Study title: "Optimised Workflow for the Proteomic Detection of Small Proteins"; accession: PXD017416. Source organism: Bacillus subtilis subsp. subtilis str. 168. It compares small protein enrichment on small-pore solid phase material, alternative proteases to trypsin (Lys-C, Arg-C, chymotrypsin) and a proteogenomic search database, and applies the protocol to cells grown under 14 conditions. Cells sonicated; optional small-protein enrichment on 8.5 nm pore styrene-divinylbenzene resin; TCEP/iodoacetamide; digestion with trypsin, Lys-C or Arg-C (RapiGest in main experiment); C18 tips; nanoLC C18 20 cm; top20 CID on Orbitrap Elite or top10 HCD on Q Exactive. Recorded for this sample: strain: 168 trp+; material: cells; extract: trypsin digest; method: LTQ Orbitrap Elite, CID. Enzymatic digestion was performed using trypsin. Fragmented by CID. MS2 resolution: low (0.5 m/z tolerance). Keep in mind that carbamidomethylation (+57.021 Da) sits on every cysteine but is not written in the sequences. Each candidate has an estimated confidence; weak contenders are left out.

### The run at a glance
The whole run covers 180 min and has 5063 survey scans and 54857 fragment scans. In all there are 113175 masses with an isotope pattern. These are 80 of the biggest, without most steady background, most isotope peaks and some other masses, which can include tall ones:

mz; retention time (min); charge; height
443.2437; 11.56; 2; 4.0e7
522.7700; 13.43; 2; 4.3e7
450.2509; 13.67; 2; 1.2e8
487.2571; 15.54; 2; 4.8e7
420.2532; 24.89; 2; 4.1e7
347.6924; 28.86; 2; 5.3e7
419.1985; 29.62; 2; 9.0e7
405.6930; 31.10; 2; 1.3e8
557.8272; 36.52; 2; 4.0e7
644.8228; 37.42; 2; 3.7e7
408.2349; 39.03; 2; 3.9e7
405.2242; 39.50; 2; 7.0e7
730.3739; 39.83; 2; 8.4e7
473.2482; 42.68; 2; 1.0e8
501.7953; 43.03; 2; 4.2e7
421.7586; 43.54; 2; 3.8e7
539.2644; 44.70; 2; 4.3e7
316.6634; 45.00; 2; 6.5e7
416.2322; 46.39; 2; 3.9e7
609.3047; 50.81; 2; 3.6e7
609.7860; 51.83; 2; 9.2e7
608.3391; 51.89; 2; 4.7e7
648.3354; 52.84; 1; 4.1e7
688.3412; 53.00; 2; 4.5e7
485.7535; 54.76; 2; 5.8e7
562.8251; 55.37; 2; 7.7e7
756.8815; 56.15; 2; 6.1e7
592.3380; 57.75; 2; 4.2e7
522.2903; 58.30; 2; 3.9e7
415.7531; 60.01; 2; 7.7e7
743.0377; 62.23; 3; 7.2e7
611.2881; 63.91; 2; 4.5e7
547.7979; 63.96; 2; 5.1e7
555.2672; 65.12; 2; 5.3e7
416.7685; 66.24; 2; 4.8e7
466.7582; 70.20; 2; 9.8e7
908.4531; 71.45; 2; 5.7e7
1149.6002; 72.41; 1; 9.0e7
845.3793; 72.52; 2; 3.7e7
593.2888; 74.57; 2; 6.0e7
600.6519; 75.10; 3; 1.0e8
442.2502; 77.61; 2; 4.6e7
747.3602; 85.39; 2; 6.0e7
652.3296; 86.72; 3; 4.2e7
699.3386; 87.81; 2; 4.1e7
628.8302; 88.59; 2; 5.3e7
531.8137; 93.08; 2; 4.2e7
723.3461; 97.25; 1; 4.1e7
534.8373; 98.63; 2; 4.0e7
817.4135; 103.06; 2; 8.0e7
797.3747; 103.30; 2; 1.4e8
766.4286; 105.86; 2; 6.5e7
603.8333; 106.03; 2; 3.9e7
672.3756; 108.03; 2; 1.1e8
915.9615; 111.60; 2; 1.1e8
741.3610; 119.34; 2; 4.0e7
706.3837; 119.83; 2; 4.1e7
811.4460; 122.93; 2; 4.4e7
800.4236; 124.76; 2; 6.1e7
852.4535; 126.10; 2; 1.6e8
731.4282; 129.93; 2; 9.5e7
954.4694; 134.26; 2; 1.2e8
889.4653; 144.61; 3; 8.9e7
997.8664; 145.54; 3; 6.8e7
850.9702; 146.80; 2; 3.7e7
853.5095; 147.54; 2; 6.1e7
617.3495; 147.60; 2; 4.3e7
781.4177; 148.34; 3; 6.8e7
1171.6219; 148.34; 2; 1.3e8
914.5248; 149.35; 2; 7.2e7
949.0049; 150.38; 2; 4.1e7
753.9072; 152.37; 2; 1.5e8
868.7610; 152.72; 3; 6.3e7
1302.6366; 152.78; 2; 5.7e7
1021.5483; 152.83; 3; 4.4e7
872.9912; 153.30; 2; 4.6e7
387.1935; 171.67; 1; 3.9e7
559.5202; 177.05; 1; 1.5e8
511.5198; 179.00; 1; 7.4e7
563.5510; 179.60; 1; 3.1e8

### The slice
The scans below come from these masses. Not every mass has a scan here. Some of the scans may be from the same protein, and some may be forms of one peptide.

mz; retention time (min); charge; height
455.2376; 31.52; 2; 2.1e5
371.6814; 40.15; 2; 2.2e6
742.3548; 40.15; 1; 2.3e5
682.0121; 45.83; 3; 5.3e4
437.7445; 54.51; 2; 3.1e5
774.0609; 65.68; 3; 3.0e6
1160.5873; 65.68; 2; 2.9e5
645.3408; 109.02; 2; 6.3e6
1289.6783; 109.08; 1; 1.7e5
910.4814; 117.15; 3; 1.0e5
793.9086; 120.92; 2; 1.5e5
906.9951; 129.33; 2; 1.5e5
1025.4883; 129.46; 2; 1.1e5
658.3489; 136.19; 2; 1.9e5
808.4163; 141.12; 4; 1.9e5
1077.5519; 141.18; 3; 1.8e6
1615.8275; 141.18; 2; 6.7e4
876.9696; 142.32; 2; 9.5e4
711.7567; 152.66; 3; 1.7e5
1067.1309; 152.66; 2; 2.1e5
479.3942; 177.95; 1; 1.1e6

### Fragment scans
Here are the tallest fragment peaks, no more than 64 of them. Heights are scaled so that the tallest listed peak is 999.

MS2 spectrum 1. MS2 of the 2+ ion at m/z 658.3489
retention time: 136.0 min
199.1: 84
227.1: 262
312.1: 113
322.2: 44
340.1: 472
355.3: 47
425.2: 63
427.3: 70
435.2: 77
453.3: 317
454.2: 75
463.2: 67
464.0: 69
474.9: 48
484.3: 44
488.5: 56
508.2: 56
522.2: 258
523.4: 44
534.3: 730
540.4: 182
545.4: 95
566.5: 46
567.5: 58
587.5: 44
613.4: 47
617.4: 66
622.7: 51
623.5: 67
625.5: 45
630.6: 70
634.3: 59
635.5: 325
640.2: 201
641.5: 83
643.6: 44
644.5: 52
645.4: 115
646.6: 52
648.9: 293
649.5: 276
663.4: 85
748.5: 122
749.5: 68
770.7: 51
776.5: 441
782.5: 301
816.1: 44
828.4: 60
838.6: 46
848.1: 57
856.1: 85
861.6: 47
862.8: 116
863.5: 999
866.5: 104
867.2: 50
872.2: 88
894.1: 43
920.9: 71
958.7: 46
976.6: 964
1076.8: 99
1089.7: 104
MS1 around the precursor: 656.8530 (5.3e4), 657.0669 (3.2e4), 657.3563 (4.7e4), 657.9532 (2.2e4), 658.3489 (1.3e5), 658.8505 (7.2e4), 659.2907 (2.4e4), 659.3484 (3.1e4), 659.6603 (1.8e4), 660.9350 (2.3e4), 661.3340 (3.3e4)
Matched peaks:
y4 534.3
y5 +E 663.4
y6 +I 776.5
y7 +S 863.5
y8 +L 976.6
y9 +I 1089.7
y9^2+ 545.4
b2 +(+26)-EA 227.1
b3 +I 340.1
b4 +L 453.3
b5 +S 540.4
b7 +IE 782.5
y5-18 645.4
b3-18 322.2
b6-18 635.5
b8-18 861.6
a2 199.1
a3 312.1
a4 425.2
prec-18^2+ 649.5
b4 isotope 454.2
Leading candidate: (+26)-EAILSIEPFDR (fairly high)
From: Isochorismate synthase DhbC (dhbC, P45744)

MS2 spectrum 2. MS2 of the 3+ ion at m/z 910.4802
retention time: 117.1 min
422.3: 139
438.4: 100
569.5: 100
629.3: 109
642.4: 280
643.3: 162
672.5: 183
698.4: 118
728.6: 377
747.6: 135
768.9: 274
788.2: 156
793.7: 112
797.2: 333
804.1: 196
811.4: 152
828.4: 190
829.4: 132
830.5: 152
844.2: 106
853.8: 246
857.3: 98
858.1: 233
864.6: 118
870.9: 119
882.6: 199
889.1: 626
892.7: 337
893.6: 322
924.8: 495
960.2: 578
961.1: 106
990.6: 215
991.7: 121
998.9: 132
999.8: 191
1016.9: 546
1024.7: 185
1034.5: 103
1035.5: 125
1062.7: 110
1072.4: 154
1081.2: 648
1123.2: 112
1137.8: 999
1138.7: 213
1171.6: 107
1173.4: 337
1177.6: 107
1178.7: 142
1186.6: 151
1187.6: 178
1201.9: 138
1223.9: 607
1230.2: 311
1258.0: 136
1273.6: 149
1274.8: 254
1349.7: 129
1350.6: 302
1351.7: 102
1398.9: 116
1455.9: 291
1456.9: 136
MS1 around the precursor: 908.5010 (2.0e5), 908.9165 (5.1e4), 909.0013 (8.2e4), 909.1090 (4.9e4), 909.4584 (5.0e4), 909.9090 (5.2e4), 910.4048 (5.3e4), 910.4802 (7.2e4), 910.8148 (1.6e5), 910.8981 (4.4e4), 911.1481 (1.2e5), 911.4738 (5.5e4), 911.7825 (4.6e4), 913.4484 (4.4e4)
Matched peaks:
y6 672.5
y8 +GT 830.5
y9 +C 990.6
y14 1455.9
y14^2+ 728.6
y15^2+ +H 797.2
y16^2+ +L 853.8
y17^2+ +A 889.1
y18^2+ +A 924.8
y19^2+ +A 960.2
y20^2+ +L 1016.9
y21^2+ +E 1081.2
y23^2+ +AL 1173.4
y24^2+ +T 1223.9
y25^2+ +V 1273.6
b6 569.5
b7 +E 698.4
b9 +LA 882.6
b11 +AA 1024.7
b13 +LH 1274.8
b18^2+ 870.9
b24^2+ 1186.6
b5-18 438.4
b8-18 793.7
b9-18 864.6
b12 or y22^2+ 1137.8
y9 isotope 991.7
y14 isotope 1456.9
Leading candidate: PSVTALELAAALHPTPAVCGTPTDLAR (high)
From: Isochorismate synthase DhbC (dhbC, P45744)

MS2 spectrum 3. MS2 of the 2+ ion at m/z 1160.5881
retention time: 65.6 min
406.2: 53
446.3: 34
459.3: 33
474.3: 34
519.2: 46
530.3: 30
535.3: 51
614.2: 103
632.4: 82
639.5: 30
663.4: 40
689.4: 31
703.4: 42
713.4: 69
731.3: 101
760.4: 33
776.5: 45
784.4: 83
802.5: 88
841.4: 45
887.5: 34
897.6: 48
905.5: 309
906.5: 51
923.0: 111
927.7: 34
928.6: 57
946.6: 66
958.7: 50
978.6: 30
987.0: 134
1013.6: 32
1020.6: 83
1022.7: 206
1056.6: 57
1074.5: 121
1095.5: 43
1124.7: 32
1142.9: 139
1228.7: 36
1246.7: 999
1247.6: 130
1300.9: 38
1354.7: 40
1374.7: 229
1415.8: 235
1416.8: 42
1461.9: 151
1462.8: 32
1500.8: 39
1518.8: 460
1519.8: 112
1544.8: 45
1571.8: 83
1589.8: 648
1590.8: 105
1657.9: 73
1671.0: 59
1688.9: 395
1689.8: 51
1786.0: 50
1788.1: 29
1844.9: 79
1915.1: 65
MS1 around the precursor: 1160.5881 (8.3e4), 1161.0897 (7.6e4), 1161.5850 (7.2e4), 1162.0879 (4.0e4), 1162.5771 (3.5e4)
Matched peaks:
y4 406.2
y5 +E 535.3
y6 +Q 663.4
y7 +L 776.5
y8 +E 905.5
y9 +D 1020.6
y11 +PE 1246.7
y12 +K 1374.7
y13 +S 1461.9
y14 +G 1518.8
y15 +A 1589.8
y16 +V 1688.9
y18 +GV 1844.9
y18^2+ 923.0
y19^2+ +A 958.7
y20^2+ +G 987.0
y21^2+ +A 1022.7
b7 632.4
b9 +VA 802.5
b11 +GS 946.6
b12 +K 1074.5
b15 +PED 1415.8
b16 +E 1544.8
b17 +L 1657.9
b18 +Q 1786.0
b19 +E 1915.1
y8-18 887.5
y11-18 1228.7
y14-18 1500.8
y15-18 1571.8
y16-18 1671.0
y21-18^2+ 1013.6
b5-17 459.3
b7-18 614.2
b8-18 713.4
b9-18 784.4
b10-18 841.4
b11-18 928.6
b12-18 1056.6
a8 703.4
y13^2+ or b8 731.3
y8 isotope 906.5
y11 isotope 1247.6
b15 isotope 1416.8
y13 isotope 1462.8
y14 isotope 1519.8
y15 isotope 1590.8
y16 isotope 1689.8
Leading candidate: LYAGAGVVAGSKPEDELQETSAK (high)
From: Isochorismate synthase DhbC (dhbC, P45744)

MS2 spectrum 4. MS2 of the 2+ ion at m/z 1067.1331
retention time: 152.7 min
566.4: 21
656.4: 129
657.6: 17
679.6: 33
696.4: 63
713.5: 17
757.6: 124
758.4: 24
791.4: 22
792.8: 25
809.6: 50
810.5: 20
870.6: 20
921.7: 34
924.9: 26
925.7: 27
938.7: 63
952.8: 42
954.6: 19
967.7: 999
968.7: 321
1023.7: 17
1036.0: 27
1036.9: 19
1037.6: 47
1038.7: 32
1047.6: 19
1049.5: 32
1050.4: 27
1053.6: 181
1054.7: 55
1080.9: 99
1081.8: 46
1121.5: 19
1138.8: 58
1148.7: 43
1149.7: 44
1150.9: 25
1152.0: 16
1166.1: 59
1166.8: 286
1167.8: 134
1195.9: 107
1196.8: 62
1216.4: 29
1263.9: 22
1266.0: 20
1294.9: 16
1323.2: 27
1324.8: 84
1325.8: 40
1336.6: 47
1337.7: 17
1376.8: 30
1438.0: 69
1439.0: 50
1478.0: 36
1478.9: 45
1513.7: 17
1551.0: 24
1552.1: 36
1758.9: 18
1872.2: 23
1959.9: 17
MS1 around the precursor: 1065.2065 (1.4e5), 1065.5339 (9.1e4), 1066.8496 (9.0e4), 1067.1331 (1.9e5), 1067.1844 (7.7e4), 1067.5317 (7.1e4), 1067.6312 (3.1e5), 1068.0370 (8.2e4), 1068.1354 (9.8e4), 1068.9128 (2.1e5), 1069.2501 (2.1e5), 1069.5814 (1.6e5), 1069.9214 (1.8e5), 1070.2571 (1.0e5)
Matched peaks:
y6 656.4
y7 +T 757.6
y8 +I 870.6
y9 +P 967.7
y10 +I 1080.9
y11 +D 1195.9
y12 +E 1324.8
y13 +L 1438.0
y14 +I 1551.0
b6 696.4
b7 +L 809.6
b8 +E 938.7
b9 +D 1053.6
b10 +I 1166.8
b11 +P 1263.9
b12 +I 1376.8
b13 +T 1478.0
b17 1872.2
b5-17 566.4
b6-17 679.6
b7-18 791.4
b8-17 921.7
b10-18 1148.7
b10-17 1149.7
a10 1138.8
y6 isotope 657.6
b7 isotope 810.5
y9 isotope 968.7
b9 isotope 1054.7
y10 isotope 1081.8
b10-17 isotope 1150.9
b10 isotope 1167.8
y11 isotope 1196.8
y12 isotope 1325.8
y13 isotope 1439.0
Leading candidate: QLVIEILEDIPITPALISR (high)
From: Uncharacterized protein YuxH (yuxH, P14203)

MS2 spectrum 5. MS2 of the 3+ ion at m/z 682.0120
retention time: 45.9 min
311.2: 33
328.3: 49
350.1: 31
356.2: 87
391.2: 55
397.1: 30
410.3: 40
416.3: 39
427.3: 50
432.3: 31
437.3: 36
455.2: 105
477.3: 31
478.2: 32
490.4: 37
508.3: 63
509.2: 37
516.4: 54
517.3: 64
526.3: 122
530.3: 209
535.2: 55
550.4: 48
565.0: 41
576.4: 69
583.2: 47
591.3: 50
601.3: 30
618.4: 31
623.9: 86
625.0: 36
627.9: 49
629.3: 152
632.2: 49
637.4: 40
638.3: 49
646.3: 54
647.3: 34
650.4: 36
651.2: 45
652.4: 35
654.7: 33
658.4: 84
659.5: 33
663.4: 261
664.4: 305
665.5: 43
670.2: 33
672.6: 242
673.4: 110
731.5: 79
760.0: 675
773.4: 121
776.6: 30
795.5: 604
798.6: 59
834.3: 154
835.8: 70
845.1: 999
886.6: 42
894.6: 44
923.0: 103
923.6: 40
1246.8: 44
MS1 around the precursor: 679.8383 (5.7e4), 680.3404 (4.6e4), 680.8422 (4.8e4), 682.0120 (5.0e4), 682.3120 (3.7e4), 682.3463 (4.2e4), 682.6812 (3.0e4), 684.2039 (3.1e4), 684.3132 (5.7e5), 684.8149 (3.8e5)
Against scan 3, this peptide measures about 276.15 Da lighter. Shared peaks include scan 3's y5, y6 and y18^2+. Shifted by that mass: scan 3's b7 to 356.2 (b5 here), b9 to 526.3 (b7 here).
Matched peaks:
y5 535.2
y6 +Q 663.4
y11^2+ 623.9
y13^2+ +SK 731.5
y14^2+ +G 760.0
y15^2+ +A 795.5
y16^2+ +V 845.1
y17^2+ +V 894.6
y18^2+ +G 923.0
y20^3+ +GA 658.4
b5 356.2
b6 +V 455.2
b7 +A 526.3
y5-18 517.3
y6-17 646.3
b6-18 437.3
b7-18 508.3
a6 427.3
Leading candidate: AGAGVVAGSKPEDELQETSAK (high)
From: Isochorismate synthase DhbC (dhbC, P45744)

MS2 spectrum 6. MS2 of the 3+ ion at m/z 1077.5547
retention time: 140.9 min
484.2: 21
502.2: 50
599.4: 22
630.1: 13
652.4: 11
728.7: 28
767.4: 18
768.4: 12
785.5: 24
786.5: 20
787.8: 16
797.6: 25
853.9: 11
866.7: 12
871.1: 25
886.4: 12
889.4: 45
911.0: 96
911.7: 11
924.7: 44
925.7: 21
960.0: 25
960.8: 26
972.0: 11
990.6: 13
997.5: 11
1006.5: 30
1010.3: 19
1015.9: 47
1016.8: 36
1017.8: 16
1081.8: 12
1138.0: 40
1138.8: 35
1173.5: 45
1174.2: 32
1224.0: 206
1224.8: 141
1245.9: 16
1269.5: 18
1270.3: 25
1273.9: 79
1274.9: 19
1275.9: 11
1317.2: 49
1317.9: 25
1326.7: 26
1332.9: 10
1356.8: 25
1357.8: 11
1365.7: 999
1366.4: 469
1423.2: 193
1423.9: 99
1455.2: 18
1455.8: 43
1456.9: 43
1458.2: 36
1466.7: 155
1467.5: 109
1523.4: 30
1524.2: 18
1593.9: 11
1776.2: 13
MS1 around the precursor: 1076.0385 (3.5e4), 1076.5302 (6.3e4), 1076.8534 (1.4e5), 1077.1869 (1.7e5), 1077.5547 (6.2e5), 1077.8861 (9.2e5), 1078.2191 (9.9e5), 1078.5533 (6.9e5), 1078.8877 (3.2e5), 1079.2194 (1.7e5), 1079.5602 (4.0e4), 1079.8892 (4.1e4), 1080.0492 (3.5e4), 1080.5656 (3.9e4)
Against scan 2, this peptide measures about 501.22 Da heavier. Recurring here: that scan's y14, y18^2+, y19^2+, y23^2+ and y24^2+.
Matched peaks:
y14 1455.8
y18^2+ 924.7
y19^2+ +A 960.0
y22^2+ +LEL 1138.0
y23^2+ +A 1173.5
y24^2+ +T 1224.0
y27^3+ +PSV 911.0
y28^2+ +D 1423.2
y29^2+ +S 1466.7
b5 502.2
b6 +P 599.4
b8 +SV 785.5
b5-18 484.2
y14 isotope 1456.9
Leading candidate: GELSDPSVTALELAAALHPTPAVCGTPTDLAR (fairly high)
From: Isochorismate synthase DhbC (dhbC, P45744)

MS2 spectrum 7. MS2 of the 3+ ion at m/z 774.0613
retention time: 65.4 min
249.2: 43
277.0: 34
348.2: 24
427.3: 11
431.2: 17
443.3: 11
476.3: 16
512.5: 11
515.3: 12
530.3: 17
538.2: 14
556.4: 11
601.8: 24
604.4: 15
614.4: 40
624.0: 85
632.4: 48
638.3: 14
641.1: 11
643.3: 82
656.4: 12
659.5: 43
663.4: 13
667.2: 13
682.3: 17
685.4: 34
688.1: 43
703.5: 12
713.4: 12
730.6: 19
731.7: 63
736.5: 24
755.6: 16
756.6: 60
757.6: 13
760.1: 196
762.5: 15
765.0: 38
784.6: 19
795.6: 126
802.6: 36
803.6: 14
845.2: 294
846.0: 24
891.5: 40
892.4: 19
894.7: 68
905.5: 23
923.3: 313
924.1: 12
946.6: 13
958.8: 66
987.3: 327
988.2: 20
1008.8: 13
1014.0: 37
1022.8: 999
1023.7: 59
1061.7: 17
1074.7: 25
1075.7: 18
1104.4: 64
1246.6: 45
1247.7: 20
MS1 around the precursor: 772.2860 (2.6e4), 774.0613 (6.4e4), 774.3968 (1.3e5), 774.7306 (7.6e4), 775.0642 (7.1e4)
The same neutral mass as scan 3, at another charge and at about the same time. Shared peaks include that scan's b9, b12, y8, y11, y18^2+, y19^2+, y20^2+ and y21^2+.
Matched peaks:
y8 905.5
y11 +PED 1246.6
y11^2+ 624.0
y12^2+ +K 688.1
y14^2+ +GS 760.1
y15^2+ +A 795.6
y16^2+ +V 845.2
y17^2+ +V 894.7
y18^2+ +G 923.3
y19^2+ +A 958.8
y20^2+ +G 987.3
y21^2+ +A 1022.8
y22^2+ +Y 1104.4
b2 +LY 277.0
b3 +A 348.2
b7 632.4
b9 +VA 802.6
b12 +GSK 1074.7
b7-18 614.4
a2 249.2
b9 isotope 803.6
b12 isotope 1075.7
y11 isotope 1247.7
Leading candidate: LYAGAGVVAGSKPEDELQETSAK (high)
From: Isochorismate synthase DhbC (dhbC, P45744)

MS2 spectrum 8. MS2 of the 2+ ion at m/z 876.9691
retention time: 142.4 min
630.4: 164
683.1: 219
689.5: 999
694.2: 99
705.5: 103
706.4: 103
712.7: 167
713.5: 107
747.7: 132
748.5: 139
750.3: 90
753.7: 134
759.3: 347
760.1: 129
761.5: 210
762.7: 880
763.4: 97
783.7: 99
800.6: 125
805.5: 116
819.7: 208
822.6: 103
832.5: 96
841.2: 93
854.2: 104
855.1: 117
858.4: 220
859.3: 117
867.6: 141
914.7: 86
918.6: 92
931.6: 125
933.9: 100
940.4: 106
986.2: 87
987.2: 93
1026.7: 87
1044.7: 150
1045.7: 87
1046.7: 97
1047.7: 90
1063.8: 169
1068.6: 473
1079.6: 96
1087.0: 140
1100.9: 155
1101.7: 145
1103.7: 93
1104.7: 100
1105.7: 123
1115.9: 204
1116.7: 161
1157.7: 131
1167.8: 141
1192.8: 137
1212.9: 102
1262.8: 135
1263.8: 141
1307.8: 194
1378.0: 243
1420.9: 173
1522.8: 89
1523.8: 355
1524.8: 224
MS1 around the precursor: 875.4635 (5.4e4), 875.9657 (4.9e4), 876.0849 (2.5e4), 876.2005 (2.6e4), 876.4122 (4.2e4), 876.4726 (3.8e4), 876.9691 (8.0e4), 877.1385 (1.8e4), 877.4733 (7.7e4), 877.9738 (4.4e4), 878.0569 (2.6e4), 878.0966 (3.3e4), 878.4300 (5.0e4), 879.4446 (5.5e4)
Matched peaks:
y7 931.6
y8 +H 1068.6
y9 +V 1167.8
y11 +PL 1378.0
y11^2+ 689.5
y13^2+ +IF 819.7
b7 822.6
b9 +QE 1079.6
b10 +L 1192.8
b11 +D 1307.8
b12 +I 1420.9
y10-18 1262.8
y10-17 1263.8
Leading candidate: DIFPLVHQELDIWK (high)
From: Tetraprenyl-beta-curcumene synthase (ytpB, O34707)

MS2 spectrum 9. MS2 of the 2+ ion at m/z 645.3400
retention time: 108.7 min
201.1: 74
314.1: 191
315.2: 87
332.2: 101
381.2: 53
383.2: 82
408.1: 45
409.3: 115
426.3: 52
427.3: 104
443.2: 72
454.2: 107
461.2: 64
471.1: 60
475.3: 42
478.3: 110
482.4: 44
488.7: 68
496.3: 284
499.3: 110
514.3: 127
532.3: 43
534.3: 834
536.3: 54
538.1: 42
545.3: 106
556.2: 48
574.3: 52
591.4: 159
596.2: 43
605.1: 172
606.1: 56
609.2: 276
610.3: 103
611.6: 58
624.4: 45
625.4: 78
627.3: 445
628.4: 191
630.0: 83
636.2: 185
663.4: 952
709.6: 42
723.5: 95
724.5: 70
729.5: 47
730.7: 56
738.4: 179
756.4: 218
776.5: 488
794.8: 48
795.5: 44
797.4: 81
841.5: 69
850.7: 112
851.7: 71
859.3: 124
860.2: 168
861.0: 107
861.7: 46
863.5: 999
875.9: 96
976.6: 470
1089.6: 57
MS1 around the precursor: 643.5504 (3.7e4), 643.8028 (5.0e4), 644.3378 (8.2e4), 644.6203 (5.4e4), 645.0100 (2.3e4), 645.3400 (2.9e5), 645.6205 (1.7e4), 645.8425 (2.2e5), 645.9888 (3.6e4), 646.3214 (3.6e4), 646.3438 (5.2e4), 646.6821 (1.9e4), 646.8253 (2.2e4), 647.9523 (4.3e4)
Relative to scan 1, this peptide measures about 26.02 Da lighter. Shared peaks include that scan's y4, y5, y6, y7, y8, y9 and y9^2+. Moved by the same mass: scan 1's b2 to 201.1, b3 to 314.1, b4 to 427.3, b5 to 514.3, b7 to 756.4.
Matched peaks:
y4 534.3
y5 +E 663.4
y5^2+ 332.2
y6 +I 776.5
y7 +S 863.5
y8 +L 976.6
y9 +I 1089.6
y9^2+ 545.3
b2 +EA 201.1
b3 +I 314.1
b4 +L 427.3
b5 +S 514.3
b6 +I 627.3
b7 +E 756.4
b4-18 409.3
b5-18 496.3
b7-18 738.4
b6 isotope 628.4
Leading candidate: EAILSIEPFDR (high)
From: Isochorismate synthase DhbC (dhbC, P45744)

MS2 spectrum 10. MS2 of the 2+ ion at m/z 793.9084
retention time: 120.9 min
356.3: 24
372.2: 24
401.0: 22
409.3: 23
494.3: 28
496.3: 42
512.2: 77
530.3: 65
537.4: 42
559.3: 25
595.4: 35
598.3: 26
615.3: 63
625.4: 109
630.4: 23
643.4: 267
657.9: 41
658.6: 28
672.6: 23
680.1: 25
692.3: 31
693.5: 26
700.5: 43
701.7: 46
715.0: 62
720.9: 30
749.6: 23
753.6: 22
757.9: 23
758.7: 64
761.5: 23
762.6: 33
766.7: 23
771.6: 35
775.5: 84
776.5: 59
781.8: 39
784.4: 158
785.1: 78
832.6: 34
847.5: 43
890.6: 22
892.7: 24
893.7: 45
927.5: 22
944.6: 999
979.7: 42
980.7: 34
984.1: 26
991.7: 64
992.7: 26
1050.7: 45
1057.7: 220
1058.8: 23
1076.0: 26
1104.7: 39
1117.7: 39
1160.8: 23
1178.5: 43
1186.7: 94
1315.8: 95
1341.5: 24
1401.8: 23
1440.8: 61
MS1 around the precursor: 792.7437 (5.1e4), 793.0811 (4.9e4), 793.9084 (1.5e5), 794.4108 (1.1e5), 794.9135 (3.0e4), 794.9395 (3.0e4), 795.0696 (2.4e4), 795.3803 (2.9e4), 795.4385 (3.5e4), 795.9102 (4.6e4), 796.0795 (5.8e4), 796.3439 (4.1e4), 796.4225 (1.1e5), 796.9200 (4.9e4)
Matched peaks:
y3 +YVK 409.3
y4 +Q 537.4
y5 +Y 700.5
y6 +F 847.5
y7 +P 944.6
y8 +L 1057.7
y9 +E 1186.7
y10 +E 1315.8
y10^2+ 658.6
y11^2+ +I 715.0
b5 530.3
b6 +L 643.4
b9 +PFY 1050.7
b12 +QYV 1440.8
y7-17 927.5
b6-18 625.4
prec-18^2+ 784.4
y8 isotope 1058.8
Leading candidate: SAIEELPFYQYVK (high)
From: ATP-dependent helicase/nuclease subunit A (addA, P23478)

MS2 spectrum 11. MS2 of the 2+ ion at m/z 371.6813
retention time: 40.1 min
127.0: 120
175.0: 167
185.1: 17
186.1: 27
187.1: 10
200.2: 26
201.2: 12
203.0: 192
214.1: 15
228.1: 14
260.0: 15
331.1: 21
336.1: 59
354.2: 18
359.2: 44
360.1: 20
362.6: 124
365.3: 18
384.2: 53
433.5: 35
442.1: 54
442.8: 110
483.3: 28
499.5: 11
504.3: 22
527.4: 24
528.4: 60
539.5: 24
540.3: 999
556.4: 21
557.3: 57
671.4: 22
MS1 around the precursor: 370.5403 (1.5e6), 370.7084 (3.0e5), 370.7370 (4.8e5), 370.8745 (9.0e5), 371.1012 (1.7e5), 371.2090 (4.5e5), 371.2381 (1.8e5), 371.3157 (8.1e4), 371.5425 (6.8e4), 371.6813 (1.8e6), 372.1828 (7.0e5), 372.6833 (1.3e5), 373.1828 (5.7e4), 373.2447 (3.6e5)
Matched peaks:
y3 +DHI 384.2
y4 +V 483.3
y5 +G 540.3
y6 +M 671.4
y6^2+ 336.1
b2 +AM 203.0
b4 +GV 359.2
b2-18 185.1
a2 175.0
prec-18^2+ 362.6
Leading candidate: AMGVDHI (high)
From: Isochorismate synthase DhbC (dhbC, P45744)

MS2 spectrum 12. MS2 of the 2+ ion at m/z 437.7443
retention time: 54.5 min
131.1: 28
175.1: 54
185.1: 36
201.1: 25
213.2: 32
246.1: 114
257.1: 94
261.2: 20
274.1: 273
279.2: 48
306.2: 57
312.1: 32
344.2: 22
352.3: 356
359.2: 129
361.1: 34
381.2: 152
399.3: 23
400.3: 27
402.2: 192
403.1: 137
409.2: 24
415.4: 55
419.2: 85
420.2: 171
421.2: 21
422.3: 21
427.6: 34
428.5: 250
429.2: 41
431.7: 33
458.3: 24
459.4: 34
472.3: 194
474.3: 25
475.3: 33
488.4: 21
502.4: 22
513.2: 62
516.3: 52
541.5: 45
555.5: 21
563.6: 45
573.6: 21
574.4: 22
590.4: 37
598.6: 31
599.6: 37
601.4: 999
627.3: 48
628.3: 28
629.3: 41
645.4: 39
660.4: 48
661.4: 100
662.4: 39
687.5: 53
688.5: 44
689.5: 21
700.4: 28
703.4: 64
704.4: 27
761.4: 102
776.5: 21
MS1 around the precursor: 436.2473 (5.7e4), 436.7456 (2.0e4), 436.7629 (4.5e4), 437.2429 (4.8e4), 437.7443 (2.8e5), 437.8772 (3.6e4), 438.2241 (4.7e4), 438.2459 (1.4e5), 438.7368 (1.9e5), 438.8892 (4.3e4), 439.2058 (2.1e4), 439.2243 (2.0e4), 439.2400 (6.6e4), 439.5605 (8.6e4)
Matched peaks:
y1 +R 175.1
y3 +LA 359.2
y4 +L 472.3
y5 +E 601.4
y6 +C 761.4
y6^2+ 381.2
b2 +LC 274.1
b3 +E 403.1
b4 +L 516.3
b5 +L 629.3
b6 +A 700.4
b2-17 257.1
y2 or a2 246.1
prec-18^2+ 428.5
Leading candidate: LCELLAR (high)
From: Uncharacterized protein YuxH (yuxH, P14203)

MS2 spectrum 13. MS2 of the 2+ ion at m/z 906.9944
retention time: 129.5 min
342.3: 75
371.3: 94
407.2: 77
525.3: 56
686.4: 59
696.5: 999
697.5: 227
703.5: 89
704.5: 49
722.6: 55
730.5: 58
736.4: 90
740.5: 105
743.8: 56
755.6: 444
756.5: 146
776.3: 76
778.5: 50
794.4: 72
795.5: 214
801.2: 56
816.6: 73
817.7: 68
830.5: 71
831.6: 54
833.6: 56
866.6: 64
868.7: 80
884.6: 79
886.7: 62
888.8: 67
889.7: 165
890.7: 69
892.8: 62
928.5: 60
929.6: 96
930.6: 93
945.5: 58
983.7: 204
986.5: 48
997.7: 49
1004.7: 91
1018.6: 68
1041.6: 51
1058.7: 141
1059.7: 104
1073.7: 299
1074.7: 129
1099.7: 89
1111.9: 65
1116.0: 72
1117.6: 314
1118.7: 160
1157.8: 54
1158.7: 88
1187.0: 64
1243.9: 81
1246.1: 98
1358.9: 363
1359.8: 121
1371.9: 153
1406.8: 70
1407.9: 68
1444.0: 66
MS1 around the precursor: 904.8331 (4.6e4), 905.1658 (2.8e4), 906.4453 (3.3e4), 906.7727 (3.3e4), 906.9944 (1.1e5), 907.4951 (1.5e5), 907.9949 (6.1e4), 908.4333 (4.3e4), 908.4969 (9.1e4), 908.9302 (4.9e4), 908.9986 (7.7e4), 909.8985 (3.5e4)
Matched peaks:
y7 755.6
y8 +I 868.7
y9 +D 983.7
y10 +Q 1111.9
y12 +PY 1371.9
y13^2+ +N 743.8
y14^2+ +D 801.2
b7 830.5
b8 +D 945.5
b9 +I 1058.7
b8-17 928.5
b9-17 1041.6
y7 isotope 756.5
b9 isotope 1059.7
Leading candidate: VIDNPYQDIPLASVLR (fairly high)
From: ATP-dependent helicase/nuclease subunit A (addA, P23478)

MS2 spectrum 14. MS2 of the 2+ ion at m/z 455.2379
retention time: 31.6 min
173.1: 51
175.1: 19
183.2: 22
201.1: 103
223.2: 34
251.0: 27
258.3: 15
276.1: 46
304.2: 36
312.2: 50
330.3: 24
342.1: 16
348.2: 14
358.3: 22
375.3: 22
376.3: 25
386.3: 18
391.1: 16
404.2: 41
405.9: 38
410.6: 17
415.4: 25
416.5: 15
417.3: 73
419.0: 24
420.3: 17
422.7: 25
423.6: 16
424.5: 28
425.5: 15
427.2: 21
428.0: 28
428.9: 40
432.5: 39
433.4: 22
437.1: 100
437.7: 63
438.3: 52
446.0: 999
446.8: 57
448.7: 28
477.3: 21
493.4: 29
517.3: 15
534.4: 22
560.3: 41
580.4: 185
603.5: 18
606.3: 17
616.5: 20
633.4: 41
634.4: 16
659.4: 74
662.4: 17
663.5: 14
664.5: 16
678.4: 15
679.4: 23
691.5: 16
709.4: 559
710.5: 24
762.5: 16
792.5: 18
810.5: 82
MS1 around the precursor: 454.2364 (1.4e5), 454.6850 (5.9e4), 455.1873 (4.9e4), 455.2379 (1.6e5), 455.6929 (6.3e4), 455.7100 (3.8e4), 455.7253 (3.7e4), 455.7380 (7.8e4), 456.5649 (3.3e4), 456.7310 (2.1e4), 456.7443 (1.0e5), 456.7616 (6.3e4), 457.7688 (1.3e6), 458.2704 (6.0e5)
Matched peaks:
y2 +ER 304.2
y3 +I 417.3
y4 +Y 580.4
y5 +E 709.4
y6 +T 810.5
b2 +VT 201.1
b3 +E 330.3
b4 +Y 493.4
b2-18 183.2
b3-18 312.2
a2 173.1
prec-18^2+ 446.0
y5 isotope 710.5
Leading candidate: VTEYIER (high)
From: Uncharacterized protein YuxH (yuxH, P14203)

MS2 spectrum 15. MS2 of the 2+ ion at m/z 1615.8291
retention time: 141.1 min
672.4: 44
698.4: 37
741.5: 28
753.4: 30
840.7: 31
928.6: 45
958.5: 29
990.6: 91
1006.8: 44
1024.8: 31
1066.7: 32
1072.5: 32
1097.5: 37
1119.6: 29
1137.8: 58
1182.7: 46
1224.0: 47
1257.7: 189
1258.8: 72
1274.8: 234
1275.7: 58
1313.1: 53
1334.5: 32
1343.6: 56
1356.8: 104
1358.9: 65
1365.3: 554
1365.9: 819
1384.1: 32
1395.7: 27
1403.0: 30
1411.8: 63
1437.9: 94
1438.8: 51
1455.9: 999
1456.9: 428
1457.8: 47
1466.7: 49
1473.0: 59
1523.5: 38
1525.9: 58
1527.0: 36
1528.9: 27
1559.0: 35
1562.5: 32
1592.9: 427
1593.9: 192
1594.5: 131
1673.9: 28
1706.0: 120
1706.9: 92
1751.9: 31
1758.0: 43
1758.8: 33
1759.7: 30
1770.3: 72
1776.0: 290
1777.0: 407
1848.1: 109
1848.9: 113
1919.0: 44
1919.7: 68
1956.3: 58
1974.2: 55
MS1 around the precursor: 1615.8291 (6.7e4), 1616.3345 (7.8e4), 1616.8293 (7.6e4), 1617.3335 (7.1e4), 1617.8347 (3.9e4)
The same neutral mass as scan 6, in a different charge state and at about the same time. Shared peaks include that scan's y14, y22^2+ and y24^2+.
Matched peaks:
y6 672.4
y9 +CGT 990.6
y12 +PAV 1257.7
y13 +T 1358.9
y14 +P 1455.9
y15 +H 1592.9
y16 +L 1706.0
y17 +A 1777.0
y18 +A 1848.1
y19 +A 1919.0
y22^2+ +LEL 1137.8
y24^2+ +TA 1224.0
y27^2+ +PSV 1365.3
b16 1525.9
b18 +LH 1776.0
b20 +PT 1974.2
b12-17 1182.7
b18-18 1758.0
b20-18 1956.3
y14-18 or b15-17 1437.9
y12 isotope 1258.8
y14 isotope 1456.9
b16 isotope 1527.0
y15 isotope 1593.9
y16 isotope 1706.9
Leading candidate: GELSDPSVTALELAAALHPTPAVCGTPTDLAR (fairly high)
From: Isochorismate synthase DhbC (dhbC, P45744)

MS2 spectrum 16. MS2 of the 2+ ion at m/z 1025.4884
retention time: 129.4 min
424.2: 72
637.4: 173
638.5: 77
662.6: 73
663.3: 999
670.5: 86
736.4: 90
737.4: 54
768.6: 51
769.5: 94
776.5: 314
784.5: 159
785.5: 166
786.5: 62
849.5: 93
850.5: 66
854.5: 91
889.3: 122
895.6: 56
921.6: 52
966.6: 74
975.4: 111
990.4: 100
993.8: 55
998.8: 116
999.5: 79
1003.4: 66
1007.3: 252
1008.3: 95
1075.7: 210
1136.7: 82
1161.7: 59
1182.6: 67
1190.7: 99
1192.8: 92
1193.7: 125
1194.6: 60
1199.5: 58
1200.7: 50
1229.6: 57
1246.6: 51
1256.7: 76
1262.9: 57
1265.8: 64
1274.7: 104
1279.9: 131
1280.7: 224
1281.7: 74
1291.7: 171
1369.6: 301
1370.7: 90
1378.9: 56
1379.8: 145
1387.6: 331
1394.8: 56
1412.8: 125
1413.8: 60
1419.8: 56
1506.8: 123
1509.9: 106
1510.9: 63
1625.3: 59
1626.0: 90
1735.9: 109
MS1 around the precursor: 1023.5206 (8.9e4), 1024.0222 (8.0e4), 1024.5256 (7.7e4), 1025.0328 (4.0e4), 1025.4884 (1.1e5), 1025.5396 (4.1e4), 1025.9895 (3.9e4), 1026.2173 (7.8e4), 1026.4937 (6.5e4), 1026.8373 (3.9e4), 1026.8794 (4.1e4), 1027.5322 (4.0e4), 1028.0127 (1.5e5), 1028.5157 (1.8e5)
Matched peaks:
y5 663.3
y6 +L 776.5
y7 +L 889.3
y8 +W 1075.7
y9 +D 1190.7
y10 +T 1291.7
y11 +Q 1419.8
y12 +S 1506.8
y15 +ASA 1735.9
b9 975.4
b10 +W 1161.7
b11 +L 1274.7
b12 +L 1387.6
y10-18^2+ 637.4
b11-18 1256.7
b12-18 1369.6
a11 1246.6
Leading candidate: WQASASQTDWLLPEFDR (high)
From: ATP-dependent helicase/nuclease subunit A (addA, P23478)

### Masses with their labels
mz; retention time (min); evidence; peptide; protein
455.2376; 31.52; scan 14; VTEYIER; yuxH
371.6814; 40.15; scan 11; AMGVDHI; dhbC
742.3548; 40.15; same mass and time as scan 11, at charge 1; AMGVDHI; dhbC
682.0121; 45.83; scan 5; AGAGVVAGSKPEDELQETSAK; dhbC
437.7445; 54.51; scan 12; LCELLAR; yuxH
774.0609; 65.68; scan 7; LYAGAGVVAGSKPEDELQETSAK; dhbC
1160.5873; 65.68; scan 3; LYAGAGVVAGSKPEDELQETSAK; dhbC
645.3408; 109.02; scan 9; EAILSIEPFDR; dhbC
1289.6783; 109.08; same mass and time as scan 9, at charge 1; EAILSIEPFDR; dhbC
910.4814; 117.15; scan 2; PSVTALELAAALHPTPAVCGTPTDLAR; dhbC
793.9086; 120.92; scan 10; SAIEELPFYQYVK; addA
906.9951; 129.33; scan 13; VIDNPYQDIPLASVLR; addA
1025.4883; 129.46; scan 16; WQASASQTDWLLPEFDR; addA
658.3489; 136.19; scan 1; (+26)-EAILSIEPFDR; dhbC
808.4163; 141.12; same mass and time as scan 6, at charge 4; GELSDPSVTALELAAALHPTPAVCGTPTDLAR; dhbC
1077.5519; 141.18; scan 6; GELSDPSVTALELAAALHPTPAVCGTPTDLAR; dhbC
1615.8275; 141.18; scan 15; GELSDPSVTALELAAALHPTPAVCGTPTDLAR; dhbC
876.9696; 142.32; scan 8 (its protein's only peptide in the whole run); DIFPLVHQELDIWK; ytpB (rests on one peptide)
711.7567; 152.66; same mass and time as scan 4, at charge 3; QLVIEILEDIPITPALISR; yuxH
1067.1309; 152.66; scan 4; QLVIEILEDIPITPALISR; yuxH
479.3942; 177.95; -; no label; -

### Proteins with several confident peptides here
- Scans 1, 2, 3, 5, 6, 7, 9, 11 and 15: 6 peptides of Isochorismate synthase DhbC (dhbC, P45744). These scans cover residues 287-329, 363-385 and 392-398 of its 398 residues.
- Scans 4, 12 and 14: 3 peptides of Uncharacterized protein YuxH (yuxH, P14203). These scans cover residues 84-102, 227-233 and 304-310 of its 409 residues.
- Scans 10, 13 and 16: 3 peptides of ATP-dependent helicase/nuclease subunit A (addA, P23478). These scans cover residues 211-223, 632-647 and 894-910 of its 1232 residues.